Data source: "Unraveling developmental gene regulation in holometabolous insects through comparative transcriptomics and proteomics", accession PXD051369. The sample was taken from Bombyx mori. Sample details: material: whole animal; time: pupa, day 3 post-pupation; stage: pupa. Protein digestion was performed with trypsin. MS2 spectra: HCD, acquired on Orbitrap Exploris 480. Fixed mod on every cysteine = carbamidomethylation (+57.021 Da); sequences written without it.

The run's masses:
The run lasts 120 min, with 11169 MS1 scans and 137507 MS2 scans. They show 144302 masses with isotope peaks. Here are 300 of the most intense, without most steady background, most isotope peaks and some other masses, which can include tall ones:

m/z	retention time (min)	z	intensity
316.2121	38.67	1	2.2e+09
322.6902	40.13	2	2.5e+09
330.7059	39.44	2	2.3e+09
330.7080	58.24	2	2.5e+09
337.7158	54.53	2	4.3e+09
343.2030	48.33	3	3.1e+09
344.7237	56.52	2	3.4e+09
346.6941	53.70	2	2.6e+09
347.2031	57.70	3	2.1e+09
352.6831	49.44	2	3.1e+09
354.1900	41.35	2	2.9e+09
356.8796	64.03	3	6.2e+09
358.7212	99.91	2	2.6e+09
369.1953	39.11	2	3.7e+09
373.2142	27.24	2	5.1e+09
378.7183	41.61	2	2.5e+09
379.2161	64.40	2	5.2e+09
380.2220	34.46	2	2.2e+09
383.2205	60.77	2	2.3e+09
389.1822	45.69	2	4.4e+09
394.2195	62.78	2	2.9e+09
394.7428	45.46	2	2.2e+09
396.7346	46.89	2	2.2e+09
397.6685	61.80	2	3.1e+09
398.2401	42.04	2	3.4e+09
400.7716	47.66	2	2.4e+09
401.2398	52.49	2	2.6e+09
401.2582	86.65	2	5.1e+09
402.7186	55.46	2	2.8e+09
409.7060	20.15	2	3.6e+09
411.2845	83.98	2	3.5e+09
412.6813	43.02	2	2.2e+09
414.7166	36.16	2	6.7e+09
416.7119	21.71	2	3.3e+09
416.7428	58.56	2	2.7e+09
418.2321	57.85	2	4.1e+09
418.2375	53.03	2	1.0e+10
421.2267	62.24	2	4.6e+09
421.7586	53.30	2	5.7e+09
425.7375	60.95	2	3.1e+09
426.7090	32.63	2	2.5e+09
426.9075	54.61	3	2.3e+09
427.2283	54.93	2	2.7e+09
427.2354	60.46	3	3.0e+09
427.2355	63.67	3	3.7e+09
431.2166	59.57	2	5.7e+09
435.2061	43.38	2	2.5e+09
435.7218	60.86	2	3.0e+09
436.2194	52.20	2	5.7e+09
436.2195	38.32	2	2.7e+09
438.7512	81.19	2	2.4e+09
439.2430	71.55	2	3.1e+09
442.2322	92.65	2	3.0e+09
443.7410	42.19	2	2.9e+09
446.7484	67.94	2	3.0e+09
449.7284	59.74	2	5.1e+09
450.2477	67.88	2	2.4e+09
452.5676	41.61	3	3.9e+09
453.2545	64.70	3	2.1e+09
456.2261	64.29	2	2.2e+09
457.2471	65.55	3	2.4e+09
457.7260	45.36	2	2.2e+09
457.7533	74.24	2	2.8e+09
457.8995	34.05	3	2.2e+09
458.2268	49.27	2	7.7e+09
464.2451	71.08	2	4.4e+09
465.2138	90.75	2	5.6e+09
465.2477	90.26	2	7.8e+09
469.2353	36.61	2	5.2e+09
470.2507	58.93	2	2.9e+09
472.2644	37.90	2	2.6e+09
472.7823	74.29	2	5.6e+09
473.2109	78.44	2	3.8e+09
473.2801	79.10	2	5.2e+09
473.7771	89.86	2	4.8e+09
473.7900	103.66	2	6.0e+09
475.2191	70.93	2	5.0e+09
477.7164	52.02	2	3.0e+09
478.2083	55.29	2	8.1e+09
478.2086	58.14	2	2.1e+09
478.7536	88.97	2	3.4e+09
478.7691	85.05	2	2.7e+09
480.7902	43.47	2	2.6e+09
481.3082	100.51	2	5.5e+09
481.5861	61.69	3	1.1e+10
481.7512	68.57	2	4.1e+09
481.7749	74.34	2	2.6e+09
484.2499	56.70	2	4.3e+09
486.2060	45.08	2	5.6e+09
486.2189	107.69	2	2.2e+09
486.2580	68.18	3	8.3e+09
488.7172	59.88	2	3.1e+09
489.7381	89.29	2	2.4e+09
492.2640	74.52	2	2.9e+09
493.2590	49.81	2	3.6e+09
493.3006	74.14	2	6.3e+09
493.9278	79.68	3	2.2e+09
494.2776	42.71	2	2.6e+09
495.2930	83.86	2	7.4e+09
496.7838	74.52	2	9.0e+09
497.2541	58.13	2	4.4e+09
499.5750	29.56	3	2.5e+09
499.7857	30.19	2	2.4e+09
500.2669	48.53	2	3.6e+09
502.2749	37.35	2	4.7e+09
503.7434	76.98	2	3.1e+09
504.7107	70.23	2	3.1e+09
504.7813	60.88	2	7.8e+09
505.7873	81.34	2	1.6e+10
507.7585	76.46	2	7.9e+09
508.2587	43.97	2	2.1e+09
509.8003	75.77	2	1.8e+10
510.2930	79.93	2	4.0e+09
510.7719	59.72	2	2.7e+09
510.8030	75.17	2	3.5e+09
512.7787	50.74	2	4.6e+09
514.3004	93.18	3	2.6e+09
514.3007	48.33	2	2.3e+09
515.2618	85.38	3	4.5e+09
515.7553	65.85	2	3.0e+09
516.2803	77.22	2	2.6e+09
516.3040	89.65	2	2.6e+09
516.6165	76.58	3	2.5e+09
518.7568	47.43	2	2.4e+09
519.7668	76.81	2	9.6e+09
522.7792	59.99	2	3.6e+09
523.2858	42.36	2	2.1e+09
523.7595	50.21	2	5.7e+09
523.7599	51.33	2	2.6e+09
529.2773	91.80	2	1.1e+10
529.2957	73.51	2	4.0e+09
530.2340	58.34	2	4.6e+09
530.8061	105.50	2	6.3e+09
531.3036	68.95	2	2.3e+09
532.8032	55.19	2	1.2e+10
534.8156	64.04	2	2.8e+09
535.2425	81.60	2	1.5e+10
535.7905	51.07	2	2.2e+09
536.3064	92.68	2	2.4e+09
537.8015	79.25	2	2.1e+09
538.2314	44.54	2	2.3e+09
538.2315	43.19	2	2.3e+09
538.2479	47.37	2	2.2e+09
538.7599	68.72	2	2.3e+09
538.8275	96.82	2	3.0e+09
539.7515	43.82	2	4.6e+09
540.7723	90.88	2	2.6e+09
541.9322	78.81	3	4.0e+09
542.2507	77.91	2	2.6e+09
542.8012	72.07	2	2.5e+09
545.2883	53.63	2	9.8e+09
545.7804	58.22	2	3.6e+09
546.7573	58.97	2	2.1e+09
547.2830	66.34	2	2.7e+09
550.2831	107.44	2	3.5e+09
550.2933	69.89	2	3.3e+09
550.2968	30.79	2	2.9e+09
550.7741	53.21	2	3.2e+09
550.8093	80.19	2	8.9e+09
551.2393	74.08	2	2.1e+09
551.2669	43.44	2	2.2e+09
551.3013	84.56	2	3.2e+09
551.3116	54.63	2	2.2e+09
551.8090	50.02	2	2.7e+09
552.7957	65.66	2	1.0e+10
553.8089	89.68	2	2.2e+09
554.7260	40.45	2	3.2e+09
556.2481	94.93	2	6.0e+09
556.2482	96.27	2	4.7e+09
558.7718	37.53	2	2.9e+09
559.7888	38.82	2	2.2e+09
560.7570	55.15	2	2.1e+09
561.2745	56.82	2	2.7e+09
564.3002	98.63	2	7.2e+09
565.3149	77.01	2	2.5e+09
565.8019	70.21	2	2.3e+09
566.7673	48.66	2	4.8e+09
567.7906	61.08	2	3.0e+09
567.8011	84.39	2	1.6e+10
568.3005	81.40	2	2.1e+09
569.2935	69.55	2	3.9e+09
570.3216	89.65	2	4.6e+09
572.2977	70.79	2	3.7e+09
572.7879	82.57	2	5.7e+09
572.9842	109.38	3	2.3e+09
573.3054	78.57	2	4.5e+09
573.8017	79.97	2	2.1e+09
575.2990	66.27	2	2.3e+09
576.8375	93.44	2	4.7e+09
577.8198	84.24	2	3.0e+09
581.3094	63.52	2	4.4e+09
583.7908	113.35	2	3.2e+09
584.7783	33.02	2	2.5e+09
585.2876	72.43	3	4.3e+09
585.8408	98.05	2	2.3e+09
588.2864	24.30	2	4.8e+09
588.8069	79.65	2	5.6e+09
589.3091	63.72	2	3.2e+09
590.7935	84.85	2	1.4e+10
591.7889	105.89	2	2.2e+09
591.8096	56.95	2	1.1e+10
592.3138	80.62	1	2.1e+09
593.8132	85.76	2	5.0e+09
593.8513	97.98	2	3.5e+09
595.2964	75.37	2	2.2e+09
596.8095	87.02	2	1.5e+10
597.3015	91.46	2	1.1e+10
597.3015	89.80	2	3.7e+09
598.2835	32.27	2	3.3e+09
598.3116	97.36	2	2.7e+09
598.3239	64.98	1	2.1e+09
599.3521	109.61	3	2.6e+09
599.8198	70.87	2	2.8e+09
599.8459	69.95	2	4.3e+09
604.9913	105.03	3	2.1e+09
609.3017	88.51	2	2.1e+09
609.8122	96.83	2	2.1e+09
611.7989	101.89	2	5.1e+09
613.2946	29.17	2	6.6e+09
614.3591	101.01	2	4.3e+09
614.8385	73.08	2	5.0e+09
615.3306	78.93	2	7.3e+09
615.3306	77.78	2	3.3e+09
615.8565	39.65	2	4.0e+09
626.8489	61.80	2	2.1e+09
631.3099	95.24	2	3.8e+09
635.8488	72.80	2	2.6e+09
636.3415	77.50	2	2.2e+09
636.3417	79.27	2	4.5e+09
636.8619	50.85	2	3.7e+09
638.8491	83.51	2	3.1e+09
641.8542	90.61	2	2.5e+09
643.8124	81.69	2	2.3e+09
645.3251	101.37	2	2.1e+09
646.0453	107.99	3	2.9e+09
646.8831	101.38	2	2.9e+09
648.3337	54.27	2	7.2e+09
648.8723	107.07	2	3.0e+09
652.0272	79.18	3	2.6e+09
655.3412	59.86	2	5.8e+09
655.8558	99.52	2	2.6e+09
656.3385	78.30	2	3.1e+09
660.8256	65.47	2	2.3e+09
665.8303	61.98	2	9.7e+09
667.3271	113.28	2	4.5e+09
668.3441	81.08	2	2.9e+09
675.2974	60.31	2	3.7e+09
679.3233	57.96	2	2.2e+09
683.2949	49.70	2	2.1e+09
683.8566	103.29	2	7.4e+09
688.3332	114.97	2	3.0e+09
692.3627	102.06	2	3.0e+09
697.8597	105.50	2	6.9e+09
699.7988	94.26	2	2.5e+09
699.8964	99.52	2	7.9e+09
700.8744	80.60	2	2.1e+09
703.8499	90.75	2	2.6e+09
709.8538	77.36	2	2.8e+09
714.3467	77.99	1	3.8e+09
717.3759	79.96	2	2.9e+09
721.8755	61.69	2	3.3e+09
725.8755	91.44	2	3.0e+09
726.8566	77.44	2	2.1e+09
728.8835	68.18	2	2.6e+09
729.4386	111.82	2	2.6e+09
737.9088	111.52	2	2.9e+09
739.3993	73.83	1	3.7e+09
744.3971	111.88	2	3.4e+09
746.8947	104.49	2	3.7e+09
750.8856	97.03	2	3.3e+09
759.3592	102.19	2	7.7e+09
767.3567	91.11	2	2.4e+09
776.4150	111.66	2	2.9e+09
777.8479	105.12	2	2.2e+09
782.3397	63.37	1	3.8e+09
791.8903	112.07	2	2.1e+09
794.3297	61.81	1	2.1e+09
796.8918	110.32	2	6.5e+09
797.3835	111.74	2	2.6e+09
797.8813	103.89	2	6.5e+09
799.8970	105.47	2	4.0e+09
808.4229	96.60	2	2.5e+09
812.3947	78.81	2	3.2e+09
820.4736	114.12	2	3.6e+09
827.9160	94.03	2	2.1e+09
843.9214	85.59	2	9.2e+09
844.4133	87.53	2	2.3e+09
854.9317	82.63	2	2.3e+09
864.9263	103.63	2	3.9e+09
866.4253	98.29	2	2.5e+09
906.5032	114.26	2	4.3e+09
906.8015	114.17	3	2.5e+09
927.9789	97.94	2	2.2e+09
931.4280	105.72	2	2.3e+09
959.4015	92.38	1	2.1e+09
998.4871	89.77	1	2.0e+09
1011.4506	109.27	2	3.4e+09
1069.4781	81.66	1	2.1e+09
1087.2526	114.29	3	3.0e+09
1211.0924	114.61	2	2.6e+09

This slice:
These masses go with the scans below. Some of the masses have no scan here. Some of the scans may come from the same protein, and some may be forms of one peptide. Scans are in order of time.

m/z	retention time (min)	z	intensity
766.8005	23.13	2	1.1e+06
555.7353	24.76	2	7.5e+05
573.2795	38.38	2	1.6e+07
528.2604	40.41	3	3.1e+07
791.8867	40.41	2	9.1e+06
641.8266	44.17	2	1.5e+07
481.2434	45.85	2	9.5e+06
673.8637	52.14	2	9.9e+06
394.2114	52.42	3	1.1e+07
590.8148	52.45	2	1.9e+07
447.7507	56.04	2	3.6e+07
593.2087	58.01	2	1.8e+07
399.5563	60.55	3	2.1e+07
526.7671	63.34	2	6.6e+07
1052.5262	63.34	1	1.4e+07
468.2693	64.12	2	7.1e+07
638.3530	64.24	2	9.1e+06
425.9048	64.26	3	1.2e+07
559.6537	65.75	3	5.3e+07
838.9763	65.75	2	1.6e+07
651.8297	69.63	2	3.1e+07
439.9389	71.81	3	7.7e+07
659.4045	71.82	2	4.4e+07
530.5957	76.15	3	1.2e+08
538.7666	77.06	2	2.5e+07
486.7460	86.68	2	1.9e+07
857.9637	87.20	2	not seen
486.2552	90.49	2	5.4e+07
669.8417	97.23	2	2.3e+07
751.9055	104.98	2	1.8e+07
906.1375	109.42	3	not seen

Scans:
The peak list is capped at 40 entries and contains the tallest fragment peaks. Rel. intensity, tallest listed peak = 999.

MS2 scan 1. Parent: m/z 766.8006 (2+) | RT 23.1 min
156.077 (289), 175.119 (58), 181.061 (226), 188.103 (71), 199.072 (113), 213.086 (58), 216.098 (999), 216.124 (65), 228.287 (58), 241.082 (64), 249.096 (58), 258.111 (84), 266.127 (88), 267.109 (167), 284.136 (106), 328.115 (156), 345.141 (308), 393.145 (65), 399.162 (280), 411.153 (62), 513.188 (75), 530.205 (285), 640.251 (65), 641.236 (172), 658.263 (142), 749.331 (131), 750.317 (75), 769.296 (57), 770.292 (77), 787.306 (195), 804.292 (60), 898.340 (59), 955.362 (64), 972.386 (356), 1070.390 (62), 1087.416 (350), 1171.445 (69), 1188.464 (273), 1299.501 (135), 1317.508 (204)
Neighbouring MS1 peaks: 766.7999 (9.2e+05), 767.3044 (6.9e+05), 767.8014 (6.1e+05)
Ions assigned:
ion	m/z
y1 +H	156.077
y2 +Q	284.136
y3 +D	399.162
y4 +M	530.205
y5 +Q	658.263
y6 +E	787.306
y8 +GQ	972.386
y9 +N(+0.98)	1087.416
y10 +T	1188.464
y11 +E	1317.508
b2 +SQ	216.098
b3 +E	345.141
y2-H2O	266.127
y2-NH3	267.109
y5-H2O	640.251
y5-NH3	641.236
y6-H2O	769.296
y7-NH3	898.340
y8-NH3	955.362
y9-NH3	1070.390
y10-NH3	1171.445
y11-H2O	1299.501
b2-NH3	199.072
b3-NH3	328.115
a2	188.103
internal QE	258.111
Best match: SQETN(+0.98)GQEQMDQH, very high, 99%
Source protein: Elongin-B (A0A8R2AK94)

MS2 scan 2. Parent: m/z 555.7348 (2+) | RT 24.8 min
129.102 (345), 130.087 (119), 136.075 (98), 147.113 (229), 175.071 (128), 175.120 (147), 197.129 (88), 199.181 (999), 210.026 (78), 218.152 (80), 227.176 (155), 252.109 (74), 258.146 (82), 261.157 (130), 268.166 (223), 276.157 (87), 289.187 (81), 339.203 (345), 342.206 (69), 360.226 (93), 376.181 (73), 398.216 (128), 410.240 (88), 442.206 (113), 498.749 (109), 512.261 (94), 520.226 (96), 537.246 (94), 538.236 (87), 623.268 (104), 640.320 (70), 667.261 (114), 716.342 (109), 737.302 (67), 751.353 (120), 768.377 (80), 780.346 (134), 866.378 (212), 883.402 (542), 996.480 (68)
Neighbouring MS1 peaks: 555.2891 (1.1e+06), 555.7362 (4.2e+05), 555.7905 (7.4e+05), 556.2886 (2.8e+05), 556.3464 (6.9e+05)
Ions assigned:
ion	m/z
y1 +K	147.113
y2 +E	276.157
y4 +ED	520.226
y5 +M(+15.99)	667.261
y6 +L	780.346
y1-H2O	129.102
y1-NH3	130.087
y2-H2O	258.146
y6-CH4SO	716.342
a2	175.071
Best match: DSQLM(+15.99)EDEK, very high, 99%
Source protein: Elongin-B (A0A8R2AK94)
Probably co-isolated: LIDQQNHNK/2 at m/z 555.29, with b2 227.176, y2 261.157, b3 342.206, y3 398.216, y4 512.261, y5 640.320, y6 768.377, y7 883.402

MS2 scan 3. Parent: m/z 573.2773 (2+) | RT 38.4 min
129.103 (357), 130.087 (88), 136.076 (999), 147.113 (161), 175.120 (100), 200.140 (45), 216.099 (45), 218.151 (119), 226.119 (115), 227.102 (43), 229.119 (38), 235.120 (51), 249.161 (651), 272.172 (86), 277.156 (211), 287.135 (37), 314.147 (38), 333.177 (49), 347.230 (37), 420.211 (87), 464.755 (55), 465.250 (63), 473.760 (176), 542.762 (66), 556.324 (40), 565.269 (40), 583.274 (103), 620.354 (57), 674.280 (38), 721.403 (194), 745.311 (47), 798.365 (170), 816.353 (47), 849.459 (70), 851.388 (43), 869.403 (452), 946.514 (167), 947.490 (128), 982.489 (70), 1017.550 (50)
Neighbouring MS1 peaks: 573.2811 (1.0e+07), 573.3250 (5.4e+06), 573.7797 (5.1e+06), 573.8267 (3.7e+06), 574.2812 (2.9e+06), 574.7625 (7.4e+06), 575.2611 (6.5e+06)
Ions assigned:
ion	m/z
y1 +K	147.113
y2 +A	218.151
y3 +D	333.177
y4 +S	420.211
y5 +Y	583.274
y7 +SQ	798.365
y8 +A	869.403
y9 +L	982.489
b2 +YL	277.156
y1-H2O	129.103
y1-NH3	130.087
y5-H2O	565.269
y8-H2O	851.388
a2	249.161
internal SQ	216.099
internal ASQ	287.135
immonium Y	136.076
Best match: YLASQYSDAK, very high, 99%
Source protein: Nucleotide exchange factor Fes1 domain-containing protein (A0A8R1WLT9)
Probably co-isolated: KAPQTAAVGFR/2 at m/z 573.32, with y1 175.120, b2 200.140, y6 620.354, y7 721.403, y8 849.459, y9 946.514, y10 1017.550

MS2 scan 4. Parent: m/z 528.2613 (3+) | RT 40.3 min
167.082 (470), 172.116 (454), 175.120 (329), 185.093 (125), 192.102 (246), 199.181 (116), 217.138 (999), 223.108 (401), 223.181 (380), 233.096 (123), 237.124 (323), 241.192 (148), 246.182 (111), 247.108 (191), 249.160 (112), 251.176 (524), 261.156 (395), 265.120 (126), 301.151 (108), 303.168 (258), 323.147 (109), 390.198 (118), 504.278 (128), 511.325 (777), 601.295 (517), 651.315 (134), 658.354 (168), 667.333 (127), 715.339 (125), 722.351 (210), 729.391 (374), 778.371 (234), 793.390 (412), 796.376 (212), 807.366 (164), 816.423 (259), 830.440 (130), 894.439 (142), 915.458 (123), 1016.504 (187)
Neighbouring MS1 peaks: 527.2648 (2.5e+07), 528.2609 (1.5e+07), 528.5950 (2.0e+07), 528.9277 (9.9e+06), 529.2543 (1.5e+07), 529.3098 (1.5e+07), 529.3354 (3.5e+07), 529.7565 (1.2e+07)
Ions assigned:
ion	m/z
y3 +NEK	390.198
y5 +PN	601.295
y5++	301.151
y6 +N	715.339
y8 +SL	915.458
y9 +T	1016.504
a2	217.138
internal NAH	323.147
Best match: MINAHTSLNPNNEK, high, 90%
Source protein: Tetraspanin (A0A8R1WEL1)
Probably co-isolated: YTAAM(+15.99)ITDR/2 at m/z 529.26, with y1 175.120, b2 265.120, y4 504.278, y5 651.315, y6 722.351, y7 793.390, y8 894.439

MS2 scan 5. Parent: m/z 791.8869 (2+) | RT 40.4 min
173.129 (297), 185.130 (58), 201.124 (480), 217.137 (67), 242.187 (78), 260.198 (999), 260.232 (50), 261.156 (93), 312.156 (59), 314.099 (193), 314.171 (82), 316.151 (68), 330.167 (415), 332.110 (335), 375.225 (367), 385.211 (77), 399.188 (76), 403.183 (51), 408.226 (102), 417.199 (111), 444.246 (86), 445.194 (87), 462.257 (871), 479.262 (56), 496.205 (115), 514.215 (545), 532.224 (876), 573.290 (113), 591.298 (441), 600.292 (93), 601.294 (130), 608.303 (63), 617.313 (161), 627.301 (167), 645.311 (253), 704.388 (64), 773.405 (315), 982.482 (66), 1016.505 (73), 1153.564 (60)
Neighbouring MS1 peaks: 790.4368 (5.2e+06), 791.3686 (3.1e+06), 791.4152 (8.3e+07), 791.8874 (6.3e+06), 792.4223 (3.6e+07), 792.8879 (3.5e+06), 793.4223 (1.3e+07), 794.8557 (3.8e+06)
Ions assigned:
ion	m/z
y5	601.294
y9	1016.505
y10 +H	1153.564
b9	982.482
b12-H2O++	645.311
a2	217.137
Best match: MINAHTSLNPNNEK, low, 60%; or none of these, low, 40%
Source protein: Tetraspanin (A0A8R1WEL1), if the peptide is right

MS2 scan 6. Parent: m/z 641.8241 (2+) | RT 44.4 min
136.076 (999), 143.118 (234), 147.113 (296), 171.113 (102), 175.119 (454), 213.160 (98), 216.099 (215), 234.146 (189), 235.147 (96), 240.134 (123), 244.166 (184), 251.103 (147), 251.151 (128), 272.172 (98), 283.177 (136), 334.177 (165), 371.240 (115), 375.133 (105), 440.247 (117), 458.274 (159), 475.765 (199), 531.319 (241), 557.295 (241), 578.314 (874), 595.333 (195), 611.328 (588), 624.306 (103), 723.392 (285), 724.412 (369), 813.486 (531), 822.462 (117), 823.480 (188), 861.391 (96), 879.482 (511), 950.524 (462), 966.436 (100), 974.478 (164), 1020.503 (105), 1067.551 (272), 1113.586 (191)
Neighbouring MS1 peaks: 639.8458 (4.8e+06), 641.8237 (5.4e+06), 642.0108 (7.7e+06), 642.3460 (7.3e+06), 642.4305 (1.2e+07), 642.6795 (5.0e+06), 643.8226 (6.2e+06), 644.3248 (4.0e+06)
Ions assigned:
ion	m/z
y1 +R	175.119
y2 +P	272.172
y5 +PNQ	611.328
y6 +L	724.412
y7 +V	823.480
y9 +DE	1067.551
b2 +SQ	216.099
Best match: SQDEVLPNQPR, very high, 99%
Source protein: Nucleotide exchange factor Fes1 domain-containing protein (A0A8R1WLT9)

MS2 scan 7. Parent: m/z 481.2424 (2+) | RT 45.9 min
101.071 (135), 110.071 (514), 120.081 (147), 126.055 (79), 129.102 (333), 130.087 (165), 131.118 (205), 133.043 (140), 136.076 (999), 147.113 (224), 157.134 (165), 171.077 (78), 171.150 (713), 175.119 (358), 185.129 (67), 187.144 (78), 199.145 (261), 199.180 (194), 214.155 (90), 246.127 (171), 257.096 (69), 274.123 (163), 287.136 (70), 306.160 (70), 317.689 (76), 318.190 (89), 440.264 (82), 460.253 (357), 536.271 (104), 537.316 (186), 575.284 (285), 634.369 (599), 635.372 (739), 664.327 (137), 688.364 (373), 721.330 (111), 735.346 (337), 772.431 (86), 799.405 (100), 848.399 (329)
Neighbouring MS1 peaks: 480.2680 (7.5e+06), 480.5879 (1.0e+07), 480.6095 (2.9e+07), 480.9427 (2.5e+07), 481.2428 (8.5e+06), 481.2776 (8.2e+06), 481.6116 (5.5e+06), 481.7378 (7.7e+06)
Ions assigned:
ion	m/z
y1 +R	175.119
y4 +SPT	460.253
y5 +D	575.284
y6 +L	688.364
y7 +C	848.399
b2 +IC	274.123
a2	246.127
immonium C(cam)	133.043
Best match: ICLDSPTR, very high, 99%
Source protein: Polypeptide N-acetylgalactosaminyltransferase (A0A8R2C508)

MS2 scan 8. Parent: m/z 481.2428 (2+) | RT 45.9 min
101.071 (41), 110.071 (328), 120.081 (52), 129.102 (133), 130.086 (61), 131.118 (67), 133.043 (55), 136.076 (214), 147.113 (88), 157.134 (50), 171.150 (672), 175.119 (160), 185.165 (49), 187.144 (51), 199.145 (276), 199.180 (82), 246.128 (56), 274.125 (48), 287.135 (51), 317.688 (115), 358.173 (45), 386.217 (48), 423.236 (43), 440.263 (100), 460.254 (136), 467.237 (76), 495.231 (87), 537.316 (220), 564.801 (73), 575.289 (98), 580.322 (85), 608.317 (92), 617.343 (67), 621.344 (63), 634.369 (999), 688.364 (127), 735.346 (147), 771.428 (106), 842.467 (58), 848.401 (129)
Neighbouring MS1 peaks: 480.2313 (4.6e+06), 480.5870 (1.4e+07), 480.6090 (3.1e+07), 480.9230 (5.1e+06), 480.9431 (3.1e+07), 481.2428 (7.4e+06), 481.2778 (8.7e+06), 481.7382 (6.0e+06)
Same precursor as scan 7 and at about the same time. Shared peaks include that scan's b2, y1, y4, y5, y6 and y7.
Ions assigned:
ion	m/z
y1 +R	175.119
y4 +SPT	460.254
y5 +D	575.289
y6 +L	688.364
y7 +C	848.401
b2 +IC	274.125
a2	246.128
immonium C(cam)	133.043
Best match: ICLDSPTR, high, 90%
Source protein: Polypeptide N-acetylgalactosaminyltransferase (A0A8R2C508)
Probably co-isolated: VVLGSAAAHPPPPAR/3 at m/z 480.61, with b2 199.145, y4 440.263, y5 537.316, y6 634.369, y7 771.428, y8 842.467

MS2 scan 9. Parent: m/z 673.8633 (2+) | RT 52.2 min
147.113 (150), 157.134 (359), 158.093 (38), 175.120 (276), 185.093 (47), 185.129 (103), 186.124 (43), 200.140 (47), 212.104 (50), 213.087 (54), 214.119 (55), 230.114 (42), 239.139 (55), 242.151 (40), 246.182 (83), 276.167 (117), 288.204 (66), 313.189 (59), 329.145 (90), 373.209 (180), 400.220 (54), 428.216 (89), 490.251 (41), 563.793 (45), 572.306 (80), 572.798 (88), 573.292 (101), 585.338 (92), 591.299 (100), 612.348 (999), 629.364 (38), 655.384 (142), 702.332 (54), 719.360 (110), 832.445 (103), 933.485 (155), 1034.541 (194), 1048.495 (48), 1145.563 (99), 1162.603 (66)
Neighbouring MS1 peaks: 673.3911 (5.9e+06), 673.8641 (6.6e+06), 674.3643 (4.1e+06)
Ions assigned:
ion	m/z
y1 +K	147.113
y2 +V	246.182
y4 +DE	490.251
y5 +T	591.299
y6 +Q	719.360
y7 +L	832.445
y8 +T	933.485
y9 +T	1034.541
y10 +Q	1162.603
b2 +AI	185.129
b3 +Q	313.189
y5-H2O	573.292
y6-NH3	702.332
y10-NH3	1145.563
y10-H2O++	572.798
a2	157.134
internal QT-H2O	212.104
internal QT	230.114
internal IQ	242.151
Best match: AIQTTLQTDEVK, very high, 99%
Source protein: Band 7 domain-containing protein (A0A8R2DN19)

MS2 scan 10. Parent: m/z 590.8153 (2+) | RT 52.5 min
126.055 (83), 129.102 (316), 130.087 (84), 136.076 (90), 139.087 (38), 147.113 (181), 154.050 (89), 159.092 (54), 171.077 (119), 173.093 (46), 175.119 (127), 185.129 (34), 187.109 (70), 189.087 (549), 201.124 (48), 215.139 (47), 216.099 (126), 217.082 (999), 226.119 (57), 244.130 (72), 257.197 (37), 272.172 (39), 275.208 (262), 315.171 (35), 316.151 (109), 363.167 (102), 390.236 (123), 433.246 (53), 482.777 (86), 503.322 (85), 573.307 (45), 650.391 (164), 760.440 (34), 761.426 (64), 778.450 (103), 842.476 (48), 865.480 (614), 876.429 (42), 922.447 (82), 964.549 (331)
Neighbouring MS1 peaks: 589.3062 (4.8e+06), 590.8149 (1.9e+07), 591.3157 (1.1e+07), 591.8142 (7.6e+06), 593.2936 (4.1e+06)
Ions assigned:
ion	m/z
y1 +K	147.113
y2 +K	275.208
y3 +D	390.236
y4 +L	503.322
y5 +F	650.391
y6 +Q	778.450
y7 +S	865.480
y7++	433.246
y8 +V	964.549
y8++	482.777
b2 +SE	217.082
b3 +V	316.151
y1-H2O	129.102
y1-NH3	130.087
y2-H2O	257.197
y6-H2O	760.440
y6-NH3	761.426
a2	189.087
internal VS	187.109
internal SQ	216.099
internal DK	244.130
internal SQF	363.167
Best match: SEVSQFLDKK, very high, 99%
Source protein: Tetraspanin (A0A8R1WEL1)

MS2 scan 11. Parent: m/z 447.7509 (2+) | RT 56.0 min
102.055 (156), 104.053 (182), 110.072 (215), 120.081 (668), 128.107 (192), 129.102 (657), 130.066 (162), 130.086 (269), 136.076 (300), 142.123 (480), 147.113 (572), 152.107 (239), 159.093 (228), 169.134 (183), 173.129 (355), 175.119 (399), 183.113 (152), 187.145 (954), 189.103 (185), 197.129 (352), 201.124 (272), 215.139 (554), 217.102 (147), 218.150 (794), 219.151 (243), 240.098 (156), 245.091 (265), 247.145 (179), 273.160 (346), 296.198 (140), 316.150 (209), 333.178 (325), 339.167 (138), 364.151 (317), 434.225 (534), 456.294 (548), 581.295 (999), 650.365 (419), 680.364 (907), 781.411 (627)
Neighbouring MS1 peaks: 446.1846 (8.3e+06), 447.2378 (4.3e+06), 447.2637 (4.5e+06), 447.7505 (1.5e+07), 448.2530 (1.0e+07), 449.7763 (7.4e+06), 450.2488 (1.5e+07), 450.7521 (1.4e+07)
Ions assigned:
ion	m/z
y1 +K	147.113
y2 +A	218.150
y3 +D	333.178
y4 +T	434.225
y5 +F	581.295
y6 +V	680.364
y7 +T	781.411
b2 +LT	215.139
y1-H2O	129.102
y1-NH3	130.086
y2-NH3	201.124
y3-NH3	316.150
b2-H2O	197.129
b3-H2O	296.198
a2	187.145
internal VF-CO	219.151
internal VF	247.145
internal FTD	364.151
immonium F	120.081
Best match: LTVFTDAK, very high, 99%
Source protein: Elongin-B (A0A8R2AK94)

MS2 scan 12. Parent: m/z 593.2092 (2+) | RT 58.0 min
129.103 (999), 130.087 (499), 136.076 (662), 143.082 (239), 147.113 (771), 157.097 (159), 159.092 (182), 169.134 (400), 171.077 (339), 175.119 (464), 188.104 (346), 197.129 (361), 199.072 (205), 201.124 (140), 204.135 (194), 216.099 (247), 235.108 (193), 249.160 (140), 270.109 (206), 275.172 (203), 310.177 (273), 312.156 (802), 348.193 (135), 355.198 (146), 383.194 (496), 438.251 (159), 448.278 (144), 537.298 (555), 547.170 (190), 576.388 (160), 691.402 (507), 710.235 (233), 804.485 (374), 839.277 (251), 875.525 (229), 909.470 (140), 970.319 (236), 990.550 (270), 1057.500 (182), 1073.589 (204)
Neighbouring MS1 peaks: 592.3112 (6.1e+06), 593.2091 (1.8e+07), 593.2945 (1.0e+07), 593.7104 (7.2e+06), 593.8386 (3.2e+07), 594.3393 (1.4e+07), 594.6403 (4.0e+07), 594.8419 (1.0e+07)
Ions assigned: nothing assigned
Best match: unknown

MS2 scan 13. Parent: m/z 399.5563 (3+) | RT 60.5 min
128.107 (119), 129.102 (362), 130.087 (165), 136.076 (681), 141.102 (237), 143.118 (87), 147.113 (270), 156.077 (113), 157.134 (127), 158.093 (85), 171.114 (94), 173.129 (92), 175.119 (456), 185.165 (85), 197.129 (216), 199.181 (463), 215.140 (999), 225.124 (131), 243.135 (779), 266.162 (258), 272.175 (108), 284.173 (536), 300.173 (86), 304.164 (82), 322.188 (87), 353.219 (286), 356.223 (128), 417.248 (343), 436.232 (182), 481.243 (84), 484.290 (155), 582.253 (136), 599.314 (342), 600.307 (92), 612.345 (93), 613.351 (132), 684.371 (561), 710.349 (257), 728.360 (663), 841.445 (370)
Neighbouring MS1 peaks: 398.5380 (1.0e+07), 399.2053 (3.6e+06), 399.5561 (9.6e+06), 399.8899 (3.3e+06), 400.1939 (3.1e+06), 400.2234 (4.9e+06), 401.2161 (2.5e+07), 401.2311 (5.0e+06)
Ions assigned:
ion	m/z
y1 +K	147.113
y2 +H	284.173
y4 +SI	484.290
y5 +D	599.314
y6 +E	728.360
y7 +I	841.445
b2 +IE	243.135
b3 +L	356.223
y1-H2O	129.102
y1-NH3	130.087
y2-H2O	266.162
y6-H2O	710.349
b2-H2O	225.124
a2	215.140
Best match: IELIEDSIHK, very high, 99%
Source protein: Band 7 domain-containing protein (A0A8R2DN19)

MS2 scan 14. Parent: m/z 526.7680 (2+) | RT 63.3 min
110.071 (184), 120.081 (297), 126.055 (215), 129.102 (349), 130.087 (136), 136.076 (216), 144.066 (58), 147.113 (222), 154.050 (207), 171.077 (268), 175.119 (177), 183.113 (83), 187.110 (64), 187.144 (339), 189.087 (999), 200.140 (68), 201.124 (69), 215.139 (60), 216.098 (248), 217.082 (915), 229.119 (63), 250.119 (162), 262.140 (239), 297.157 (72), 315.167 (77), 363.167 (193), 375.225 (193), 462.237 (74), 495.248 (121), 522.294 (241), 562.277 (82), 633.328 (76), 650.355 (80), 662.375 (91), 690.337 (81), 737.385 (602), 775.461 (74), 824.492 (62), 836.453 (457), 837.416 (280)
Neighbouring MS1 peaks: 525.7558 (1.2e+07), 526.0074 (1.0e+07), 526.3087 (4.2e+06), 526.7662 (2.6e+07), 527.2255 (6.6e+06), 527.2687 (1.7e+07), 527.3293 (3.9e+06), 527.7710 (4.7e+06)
Relative to scan 10, this peptide measures about 128.09 Da lighter. Shared peaks include that scan's b2 and y1. Moved by the same mass: scan 10's y3 to 262.140 (y2 here), y4 to 375.225 (y3 here), y5 to 522.294 (y4 here), y6 to 650.355 (y5 here), y7 to 737.385 (y6 here).
Ions assigned:
ion	m/z
y1 +K	147.113
y2 +D	262.140
y3 +L	375.225
y4 +F	522.294
y5 +Q	650.355
y6 +S	737.385
y7 +V	836.453
b2 +SE	217.082
y1-H2O	129.102
y1-NH3	130.087
y5-NH3	633.328
a2	189.087
internal EV-CO	201.124
internal SQ	216.098
internal EV	229.119
internal VSQ-H2O	297.157
internal VSQ	315.167
internal SQF	363.167
internal VSQF	462.237
immonium F	120.081
Best match: SEVSQFLDK, very high, 99%
Source protein: Tetraspanin (A0A8R1WEL1)

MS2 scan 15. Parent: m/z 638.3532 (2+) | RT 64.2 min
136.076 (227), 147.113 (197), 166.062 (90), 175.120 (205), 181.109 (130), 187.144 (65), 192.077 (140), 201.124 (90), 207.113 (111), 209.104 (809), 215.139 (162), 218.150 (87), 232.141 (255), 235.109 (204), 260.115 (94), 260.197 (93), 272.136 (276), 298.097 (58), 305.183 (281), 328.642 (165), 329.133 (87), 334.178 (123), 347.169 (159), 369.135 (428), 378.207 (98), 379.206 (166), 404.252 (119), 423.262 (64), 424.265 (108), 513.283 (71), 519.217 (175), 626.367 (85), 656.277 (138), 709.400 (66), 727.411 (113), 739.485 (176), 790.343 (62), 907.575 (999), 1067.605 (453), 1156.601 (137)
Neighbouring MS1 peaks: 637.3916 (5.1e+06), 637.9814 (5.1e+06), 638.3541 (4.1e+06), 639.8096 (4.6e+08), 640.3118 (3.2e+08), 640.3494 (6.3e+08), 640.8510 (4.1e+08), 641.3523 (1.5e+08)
Ions assigned:
ion	m/z
y1 +R	175.120
y7	739.485
y9 +PA	907.575
y10 +C	1067.605
b2 +AH	209.104
b3 +C	369.135
b5-H2O	519.217
a2	181.109
internal HC	298.097
Best match: AHCPAPIGLALR, high, 90%
Source protein: Elongin-B (A0A8R2AK94)

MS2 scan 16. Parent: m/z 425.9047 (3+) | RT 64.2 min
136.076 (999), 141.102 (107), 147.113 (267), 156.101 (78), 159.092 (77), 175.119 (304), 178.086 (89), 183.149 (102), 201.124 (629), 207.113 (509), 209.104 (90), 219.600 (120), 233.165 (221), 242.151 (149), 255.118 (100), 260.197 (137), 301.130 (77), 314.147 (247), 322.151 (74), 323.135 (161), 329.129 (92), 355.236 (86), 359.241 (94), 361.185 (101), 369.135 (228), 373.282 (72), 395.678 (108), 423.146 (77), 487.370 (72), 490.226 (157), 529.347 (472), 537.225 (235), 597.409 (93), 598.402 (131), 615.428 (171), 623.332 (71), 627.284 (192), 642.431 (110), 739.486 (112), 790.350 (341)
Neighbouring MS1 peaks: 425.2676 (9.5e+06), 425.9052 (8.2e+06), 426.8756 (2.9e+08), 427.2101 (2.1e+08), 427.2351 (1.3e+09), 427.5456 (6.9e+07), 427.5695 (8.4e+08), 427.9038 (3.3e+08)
The same neutral mass as scan 15, in a different charge state and at about the same time. Shared peaks include scan 15's b2, b3, y1 and y7.
Ions assigned:
ion	m/z
y1 +R	175.119
y3 +AL	359.241
y5 +GL	529.347
y6 +I	642.431
y7 +P	739.486
b2 +AH	209.104
b3 +C	369.135
b5 +PA	537.225
internal GLA	242.151
internal CPA	329.129
internal IGLA	355.236
Best match: AHCPAPIGLALR, very high, 99%
Source protein: Elongin-B (A0A8R2AK94)
Probably co-isolated: DIFIYHEGER/3 at m/z 426.88, with y3 361.185, y4 490.226, y5 627.284, y6 790.350

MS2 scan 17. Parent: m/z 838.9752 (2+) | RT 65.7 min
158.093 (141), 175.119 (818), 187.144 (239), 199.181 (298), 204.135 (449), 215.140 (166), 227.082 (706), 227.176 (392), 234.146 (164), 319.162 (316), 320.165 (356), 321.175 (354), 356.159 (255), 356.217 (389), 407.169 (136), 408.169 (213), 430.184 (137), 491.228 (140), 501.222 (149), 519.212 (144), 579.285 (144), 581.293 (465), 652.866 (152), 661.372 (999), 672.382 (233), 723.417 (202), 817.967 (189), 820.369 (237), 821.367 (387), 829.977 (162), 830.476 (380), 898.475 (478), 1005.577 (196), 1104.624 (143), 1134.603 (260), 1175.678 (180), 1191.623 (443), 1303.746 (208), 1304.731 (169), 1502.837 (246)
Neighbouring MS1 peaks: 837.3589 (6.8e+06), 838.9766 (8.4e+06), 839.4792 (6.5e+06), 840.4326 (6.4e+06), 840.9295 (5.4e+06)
Ions assigned:
ion	m/z
y1 +R	175.119
y6	672.382
y8 +PE	898.475
y12++	661.372
b2 +LL	227.176
b3 +E	356.217
b9	1005.577
b11 +VA	1175.678
b12 +Q	1303.746
b14 +QA	1502.837
y1-NH3	158.093
y10-NH3	1134.603
y11-NH3	1191.623
y12-NH3++	652.866
a2	199.181
parent-H2O++	829.977
Best match: LLELGPRPEVAQQAR, very high, 99%
Source protein: Coatomer subunit alpha (100379186, A0A8R2M7A2)

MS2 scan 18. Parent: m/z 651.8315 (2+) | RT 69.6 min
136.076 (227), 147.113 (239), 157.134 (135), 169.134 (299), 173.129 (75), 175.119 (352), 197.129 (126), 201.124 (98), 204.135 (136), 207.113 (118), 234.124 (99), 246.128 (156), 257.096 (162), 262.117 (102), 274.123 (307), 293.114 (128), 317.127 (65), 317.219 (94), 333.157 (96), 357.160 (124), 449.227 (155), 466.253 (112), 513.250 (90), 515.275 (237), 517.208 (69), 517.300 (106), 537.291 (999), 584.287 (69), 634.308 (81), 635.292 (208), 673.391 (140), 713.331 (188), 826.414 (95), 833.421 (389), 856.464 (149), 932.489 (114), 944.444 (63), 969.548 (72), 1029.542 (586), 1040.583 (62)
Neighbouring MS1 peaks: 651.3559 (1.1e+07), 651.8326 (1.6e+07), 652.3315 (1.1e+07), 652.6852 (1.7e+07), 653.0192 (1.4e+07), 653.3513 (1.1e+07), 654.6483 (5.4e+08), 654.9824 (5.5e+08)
Ions assigned:
ion	m/z
y1 +K	147.113
y2 +G	204.135
y3 +I	317.219
y5 +AE	517.300
y7 +GV	673.391
y8 +C	833.421
y9 +V	932.489
y10 +P	1029.542
y10++	515.275
b2 +LC	274.123
a2	246.128
internal VCG	317.127
internal CPV	357.160
internal PVCGV	513.250
internal PVCGVA	584.287
Best match: LCPVCGVAEIGK, very high, 99%
Source protein: Coatomer subunit alpha (100379186, A0A8R2M7A2)
Probably co-isolated: NFAIGQGIQPTR/2 at m/z 651.35, with y1 175.119, b2 262.117, b3 333.157, y8 856.464, y9 969.548, y10 1040.583

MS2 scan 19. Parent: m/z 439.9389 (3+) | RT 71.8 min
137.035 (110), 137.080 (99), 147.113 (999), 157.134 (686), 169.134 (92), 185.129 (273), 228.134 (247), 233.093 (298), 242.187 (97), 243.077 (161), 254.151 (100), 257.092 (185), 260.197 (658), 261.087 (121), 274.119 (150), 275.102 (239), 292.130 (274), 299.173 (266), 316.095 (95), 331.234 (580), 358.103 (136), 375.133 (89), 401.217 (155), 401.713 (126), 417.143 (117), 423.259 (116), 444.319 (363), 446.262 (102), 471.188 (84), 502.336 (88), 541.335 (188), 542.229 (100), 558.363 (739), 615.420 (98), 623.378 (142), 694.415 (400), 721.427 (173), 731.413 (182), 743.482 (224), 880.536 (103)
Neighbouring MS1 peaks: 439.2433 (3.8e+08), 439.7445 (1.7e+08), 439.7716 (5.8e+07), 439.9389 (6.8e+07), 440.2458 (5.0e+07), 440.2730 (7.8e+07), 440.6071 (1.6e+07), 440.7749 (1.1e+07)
Ions assigned:
ion	m/z
y4	502.336
y5 +I	615.420
y6 +Q	743.482
y7 +H	880.536
Best match: LQPVHQILTLR, high, 90%
Source protein: Coatomer subunit alpha (100379186, A0A8R2M7A2)

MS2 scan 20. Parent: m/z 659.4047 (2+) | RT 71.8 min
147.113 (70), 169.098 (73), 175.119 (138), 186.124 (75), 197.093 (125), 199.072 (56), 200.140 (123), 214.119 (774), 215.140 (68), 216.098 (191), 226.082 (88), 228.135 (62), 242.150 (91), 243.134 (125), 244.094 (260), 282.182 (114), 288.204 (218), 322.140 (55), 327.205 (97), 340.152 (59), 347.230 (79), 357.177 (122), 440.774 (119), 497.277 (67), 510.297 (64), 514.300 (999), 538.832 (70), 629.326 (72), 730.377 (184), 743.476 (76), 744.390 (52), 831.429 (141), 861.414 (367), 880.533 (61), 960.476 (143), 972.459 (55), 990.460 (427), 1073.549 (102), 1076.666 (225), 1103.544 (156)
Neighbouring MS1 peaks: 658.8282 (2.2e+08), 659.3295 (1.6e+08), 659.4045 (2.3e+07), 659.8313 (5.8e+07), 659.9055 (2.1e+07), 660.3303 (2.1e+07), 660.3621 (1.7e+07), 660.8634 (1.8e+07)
Ions assigned:
ion	m/z
y1 +R	175.119
y2 +L	288.204
y6	743.476
y7 +H	880.533
y7++	440.774
y9 +PV	1076.666
y9++	538.832
b2 +LQ	242.150
Best match: LQPVHQILTLR, very high, 99%
Source protein: Coatomer subunit alpha (100379186, A0A8R2M7A2)

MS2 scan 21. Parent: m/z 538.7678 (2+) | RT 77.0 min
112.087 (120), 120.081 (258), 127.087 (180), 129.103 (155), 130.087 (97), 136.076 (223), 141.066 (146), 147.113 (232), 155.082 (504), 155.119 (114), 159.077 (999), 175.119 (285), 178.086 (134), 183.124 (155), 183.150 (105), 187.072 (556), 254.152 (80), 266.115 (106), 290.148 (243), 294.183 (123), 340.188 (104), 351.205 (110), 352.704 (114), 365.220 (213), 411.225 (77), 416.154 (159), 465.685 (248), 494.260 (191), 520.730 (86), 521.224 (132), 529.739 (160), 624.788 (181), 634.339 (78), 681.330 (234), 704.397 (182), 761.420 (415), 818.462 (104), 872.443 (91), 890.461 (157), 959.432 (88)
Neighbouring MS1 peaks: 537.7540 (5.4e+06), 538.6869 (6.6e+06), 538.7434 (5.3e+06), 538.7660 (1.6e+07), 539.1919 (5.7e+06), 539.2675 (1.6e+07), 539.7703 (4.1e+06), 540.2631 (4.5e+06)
Ions assigned:
ion	m/z
y1 +K	147.113
y2 +F	294.183
y3 +A	365.220
y4 +E	494.260
y6 +PL	704.397
y6++	352.704
y7 +G	761.420
y8 +E	890.461
b2 +DA	187.072
y1-H2O	129.103
y1-NH3	130.087
y8-H2O	872.443
a2	159.077
internal GP-CO	127.087
internal GP	155.082
internal PLE	340.188
internal PLEA	411.225
immonium F	120.081
Best match: DAEGPLEAFK, very high, 99%
Source protein: UNC93-like protein MFSD11 (A0A8R2M2N4)

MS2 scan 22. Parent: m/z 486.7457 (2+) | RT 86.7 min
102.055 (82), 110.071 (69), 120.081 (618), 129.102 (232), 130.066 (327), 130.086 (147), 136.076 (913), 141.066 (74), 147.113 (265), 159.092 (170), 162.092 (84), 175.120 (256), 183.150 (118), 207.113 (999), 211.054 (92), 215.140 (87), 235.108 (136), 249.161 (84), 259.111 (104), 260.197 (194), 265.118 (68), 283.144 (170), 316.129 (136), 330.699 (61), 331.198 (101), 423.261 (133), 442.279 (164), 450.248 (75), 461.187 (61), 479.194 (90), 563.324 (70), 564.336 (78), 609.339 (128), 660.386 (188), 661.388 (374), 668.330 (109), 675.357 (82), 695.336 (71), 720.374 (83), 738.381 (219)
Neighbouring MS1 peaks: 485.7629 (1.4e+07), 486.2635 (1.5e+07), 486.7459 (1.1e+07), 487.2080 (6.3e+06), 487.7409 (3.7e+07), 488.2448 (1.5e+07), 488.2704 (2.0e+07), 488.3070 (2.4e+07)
Ions assigned:
ion	m/z
y1 +K	147.113
y2 +L	260.197
y3 +Y	423.261
y4 +W	609.339
y5 +E	738.381
b2 +SF	235.108
y1-H2O	129.102
y1-NH3	130.086
y5-H2O	720.374
a2	207.113
internal EW	316.129
internal EWY	479.194
immonium E	102.055
immonium F	120.081
immonium Y	136.076
immonium W	159.092
Best match: SFEWYLK, very high, 99%
Source protein: Polypeptide N-acetylgalactosaminyltransferase (A0A8R2C508)

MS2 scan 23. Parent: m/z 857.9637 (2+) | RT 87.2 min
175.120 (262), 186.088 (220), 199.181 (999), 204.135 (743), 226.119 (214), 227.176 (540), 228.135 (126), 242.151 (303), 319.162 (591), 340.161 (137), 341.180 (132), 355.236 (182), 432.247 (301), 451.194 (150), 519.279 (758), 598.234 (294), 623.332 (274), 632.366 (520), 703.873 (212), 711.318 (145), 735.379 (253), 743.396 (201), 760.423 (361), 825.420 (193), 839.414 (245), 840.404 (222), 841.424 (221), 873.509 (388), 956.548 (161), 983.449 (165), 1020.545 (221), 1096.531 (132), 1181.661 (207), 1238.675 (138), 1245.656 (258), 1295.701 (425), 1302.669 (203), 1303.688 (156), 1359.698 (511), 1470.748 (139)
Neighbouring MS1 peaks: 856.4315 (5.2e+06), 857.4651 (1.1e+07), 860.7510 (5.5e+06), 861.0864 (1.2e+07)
Ions assigned:
ion	m/z
b2 +LI	227.176
y12-H2O	1470.748
a2	199.181
Best match: LITDHEIYNIIQDK, low, 50%; or none of these, low, 50%
Source protein: RING-type domain-containing protein (101737708, A0A8R1WH28), if the peptide is right

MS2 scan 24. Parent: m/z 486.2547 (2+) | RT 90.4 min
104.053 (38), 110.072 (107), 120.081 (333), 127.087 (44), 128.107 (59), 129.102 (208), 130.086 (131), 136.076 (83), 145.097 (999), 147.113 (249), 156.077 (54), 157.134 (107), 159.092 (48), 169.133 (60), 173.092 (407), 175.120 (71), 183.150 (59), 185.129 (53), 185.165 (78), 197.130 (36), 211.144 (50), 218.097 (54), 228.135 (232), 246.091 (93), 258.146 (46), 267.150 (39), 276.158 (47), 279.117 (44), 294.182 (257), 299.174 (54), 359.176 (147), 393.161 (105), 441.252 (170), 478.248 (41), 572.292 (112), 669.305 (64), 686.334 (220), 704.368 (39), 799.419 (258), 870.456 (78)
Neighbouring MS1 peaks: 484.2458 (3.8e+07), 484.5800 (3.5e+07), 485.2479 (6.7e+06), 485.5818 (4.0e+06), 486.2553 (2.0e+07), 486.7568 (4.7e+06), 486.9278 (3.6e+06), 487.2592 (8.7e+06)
Ions assigned:
ion	m/z
y1 +K	147.113
y2 +F	294.182
y3 +F	441.252
y4 +M	572.292
y5 +N	686.334
y6 +L	799.419
y7 +A	870.456
b2 +TA	173.092
y1-H2O	129.102
y1-NH3	130.086
y5-NH3	669.305
a2	145.097
internal AL-CO	157.134
internal AL	185.129
internal NM-CO	218.097
internal LN	228.135
internal NM	246.091
internal MF	279.117
internal ALN	299.174
internal LNM	359.176
internal NMF	393.161
immonium M	104.053
immonium F	120.081
Best match: TALNMFFK, very high, 99%
Source protein: Coatomer subunit alpha (100379186, A0A8R2M7A2)

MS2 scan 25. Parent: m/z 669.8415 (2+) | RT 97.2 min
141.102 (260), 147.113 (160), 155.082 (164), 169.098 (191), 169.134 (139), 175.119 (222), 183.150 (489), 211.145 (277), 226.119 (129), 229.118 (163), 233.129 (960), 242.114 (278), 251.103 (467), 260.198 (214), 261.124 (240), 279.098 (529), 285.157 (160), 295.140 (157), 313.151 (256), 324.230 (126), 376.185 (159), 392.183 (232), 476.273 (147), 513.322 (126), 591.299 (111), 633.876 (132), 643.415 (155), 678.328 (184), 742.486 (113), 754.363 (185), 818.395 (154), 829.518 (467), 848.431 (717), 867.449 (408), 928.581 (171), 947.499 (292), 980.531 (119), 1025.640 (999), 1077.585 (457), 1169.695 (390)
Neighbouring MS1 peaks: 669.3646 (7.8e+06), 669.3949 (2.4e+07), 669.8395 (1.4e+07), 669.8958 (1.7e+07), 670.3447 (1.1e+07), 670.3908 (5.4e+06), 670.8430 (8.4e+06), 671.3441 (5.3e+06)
Ions assigned:
ion	m/z
y1 +R	175.119
y6	678.328
y8 +GL	848.431
y9 +V	947.499
b2 +DY	279.098
b3 +L	392.183
a2	251.103
Best match: DYLVGLAMETAR, high, 85%; or none of these, very low, 15%
Source protein: Coatomer subunit alpha (100379186, A0A8R2M7A2)
Probably co-isolated: APGSPVSVLILER/2 at m/z 669.40, with b2 169.098, b3 226.119, b4 313.151, y5 643.415, y6 742.486, y7 829.518, y8 928.581, y9 1025.640, y11 1169.695

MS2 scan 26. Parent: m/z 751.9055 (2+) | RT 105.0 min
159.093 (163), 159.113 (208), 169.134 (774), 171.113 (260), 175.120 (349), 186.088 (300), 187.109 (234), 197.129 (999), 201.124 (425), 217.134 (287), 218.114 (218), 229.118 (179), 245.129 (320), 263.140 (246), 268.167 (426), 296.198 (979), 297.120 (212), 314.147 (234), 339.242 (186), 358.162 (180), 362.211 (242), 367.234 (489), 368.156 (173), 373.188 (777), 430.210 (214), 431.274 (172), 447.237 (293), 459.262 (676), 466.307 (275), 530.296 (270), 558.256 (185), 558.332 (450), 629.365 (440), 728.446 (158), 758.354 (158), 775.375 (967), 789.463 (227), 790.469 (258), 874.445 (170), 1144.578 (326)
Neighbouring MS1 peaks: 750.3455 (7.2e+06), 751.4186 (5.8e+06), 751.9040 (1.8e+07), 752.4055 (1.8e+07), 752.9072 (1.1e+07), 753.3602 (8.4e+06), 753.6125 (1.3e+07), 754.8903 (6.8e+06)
Ions assigned:
ion	m/z
y3 +AGA	218.114
y8	775.375
y9 +V	874.445
b2 +VA	171.113
b3 +P	268.167
b4 +V	367.234
b5 +V	466.307
b6 +Y	629.365
y8-NH3	758.354
a4	339.242
internal PVV	296.198
internal QGQ	314.147
internal VVY	362.211
internal PFQ	373.188
internal PFQG	430.210
internal PVVY	459.262
internal PVVYV	558.332
Best match: VAPVVYVPFQGQAGA, very high, 99%
Source protein: Tetraspanin (A0A8R1WEL1)

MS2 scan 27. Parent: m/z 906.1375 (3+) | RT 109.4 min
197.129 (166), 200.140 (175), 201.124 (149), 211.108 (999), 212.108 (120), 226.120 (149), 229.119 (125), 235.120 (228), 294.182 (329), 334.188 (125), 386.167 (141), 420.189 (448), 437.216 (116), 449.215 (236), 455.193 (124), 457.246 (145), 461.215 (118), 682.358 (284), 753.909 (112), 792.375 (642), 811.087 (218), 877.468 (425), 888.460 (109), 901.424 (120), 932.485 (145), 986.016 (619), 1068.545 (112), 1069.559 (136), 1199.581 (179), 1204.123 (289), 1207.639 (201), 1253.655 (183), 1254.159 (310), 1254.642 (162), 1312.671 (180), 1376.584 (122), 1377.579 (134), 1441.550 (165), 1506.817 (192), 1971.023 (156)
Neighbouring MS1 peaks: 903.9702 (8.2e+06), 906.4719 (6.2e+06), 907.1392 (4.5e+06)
Ions assigned: nothing assigned
Best match: no confident match

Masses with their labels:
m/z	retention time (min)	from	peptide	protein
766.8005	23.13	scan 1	SQETN(+0.98)GQEQMDQH	Elongin-B (A0A8R2AK94)
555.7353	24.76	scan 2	DSQLM(+15.99)EDEK	Elongin-B (A0A8R2AK94)
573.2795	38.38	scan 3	YLASQYSDAK	Nucleotide exchange factor Fes1 domain-containing protein (A0A8R1WLT9)
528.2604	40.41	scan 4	MINAHTSLNPNNEK	Tetraspanin (A0A8R1WEL1)
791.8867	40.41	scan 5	MINAHTSLNPNNEK (uncertain)	Tetraspanin (A0A8R1WEL1), if the peptide is right
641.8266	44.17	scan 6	SQDEVLPNQPR	Nucleotide exchange factor Fes1 domain-containing protein (A0A8R1WLT9)
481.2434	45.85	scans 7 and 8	ICLDSPTR	Polypeptide N-acetylgalactosaminyltransferase (A0A8R2C508)
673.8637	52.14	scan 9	AIQTTLQTDEVK	Band 7 domain-containing protein (A0A8R2DN19)
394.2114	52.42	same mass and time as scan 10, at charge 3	SEVSQFLDKK	Tetraspanin (A0A8R1WEL1)
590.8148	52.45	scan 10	SEVSQFLDKK	Tetraspanin (A0A8R1WEL1)
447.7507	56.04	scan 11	LTVFTDAK	Elongin-B (A0A8R2AK94)
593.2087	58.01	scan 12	unknown	-
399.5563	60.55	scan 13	IELIEDSIHK	Band 7 domain-containing protein (A0A8R2DN19)
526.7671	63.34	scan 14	SEVSQFLDK	Tetraspanin (A0A8R1WEL1)
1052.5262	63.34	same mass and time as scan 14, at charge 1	SEVSQFLDK	Tetraspanin (A0A8R1WEL1)
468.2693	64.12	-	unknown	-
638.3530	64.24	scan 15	AHCPAPIGLALR	Elongin-B (A0A8R2AK94)
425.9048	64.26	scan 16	AHCPAPIGLALR	Elongin-B (A0A8R2AK94)
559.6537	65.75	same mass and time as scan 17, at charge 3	LLELGPRPEVAQQAR	Coatomer subunit alpha (A0A8R2M7A2)
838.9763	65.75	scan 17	LLELGPRPEVAQQAR	Coatomer subunit alpha (A0A8R2M7A2)
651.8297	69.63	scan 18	LCPVCGVAEIGK	Coatomer subunit alpha (A0A8R2M7A2)
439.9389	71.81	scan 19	LQPVHQILTLR	Coatomer subunit alpha (A0A8R2M7A2)
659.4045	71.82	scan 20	LQPVHQILTLR	Coatomer subunit alpha (A0A8R2M7A2)
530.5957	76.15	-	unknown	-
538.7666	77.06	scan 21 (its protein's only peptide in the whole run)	DAEGPLEAFK	UNC93-like protein MFSD11 (A0A8R2M2N4) (rests on one peptide)
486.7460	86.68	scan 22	SFEWYLK	Polypeptide N-acetylgalactosaminyltransferase (A0A8R2C508)
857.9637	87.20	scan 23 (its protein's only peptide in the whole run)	LITDHEIYNIIQDK (only a guess)	RING-type domain-containing protein (A0A8R1WH28), if the peptide is right (rests on one peptide)
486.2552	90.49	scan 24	TALNMFFK	Coatomer subunit alpha (A0A8R2M7A2)
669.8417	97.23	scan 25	DYLVGLAMETAR	Coatomer subunit alpha (A0A8R2M7A2)
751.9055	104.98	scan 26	VAPVVYVPFQGQAGA	Tetraspanin (A0A8R1WEL1)
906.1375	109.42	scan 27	unknown	-

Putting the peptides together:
- Scans 1, 2, 11, 15 and 16: 4 peptides of Elongin-B (A0A8R2AK94). These scans cover residues 12-19, 48-56, 70-81 and 107-119 of its 119 residues.
- Scans 3 and 6: 2 peptides of Nucleotide exchange factor Fes1 domain-containing protein (A0A8R1WLT9). These scans cover residues 21-31 and 244-253 of its 352 residues.
- Scans 4, 10, 14 and 26: 4 peptides of Tetraspanin (A0A8R1WEL1). These scans cover residues 111-120 and 262-290 of its 290 residues. Scan 5 may belong here too.
- Scans 7, 8 and 22: 2 peptides of Polypeptide N-acetylgalactosaminyltransferase (A0A8R2C508). These scans cover residues 467-473 and 499-506 of its 624 residues.
- Scans 9 and 13: 2 peptides of Band 7 domain-containing protein (A0A8R2DN19). These scans cover residues 82-93 and 263-272 of its 344 residues.
- Scans 17, 18, 19, 20, 24 and 25: 5 peptides of Coatomer subunit alpha (100379186, A0A8R2M7A2). These scans cover residues 1069-1080, 1106-1124, 1138-1152 and 1210-1221 of its 1235 residues.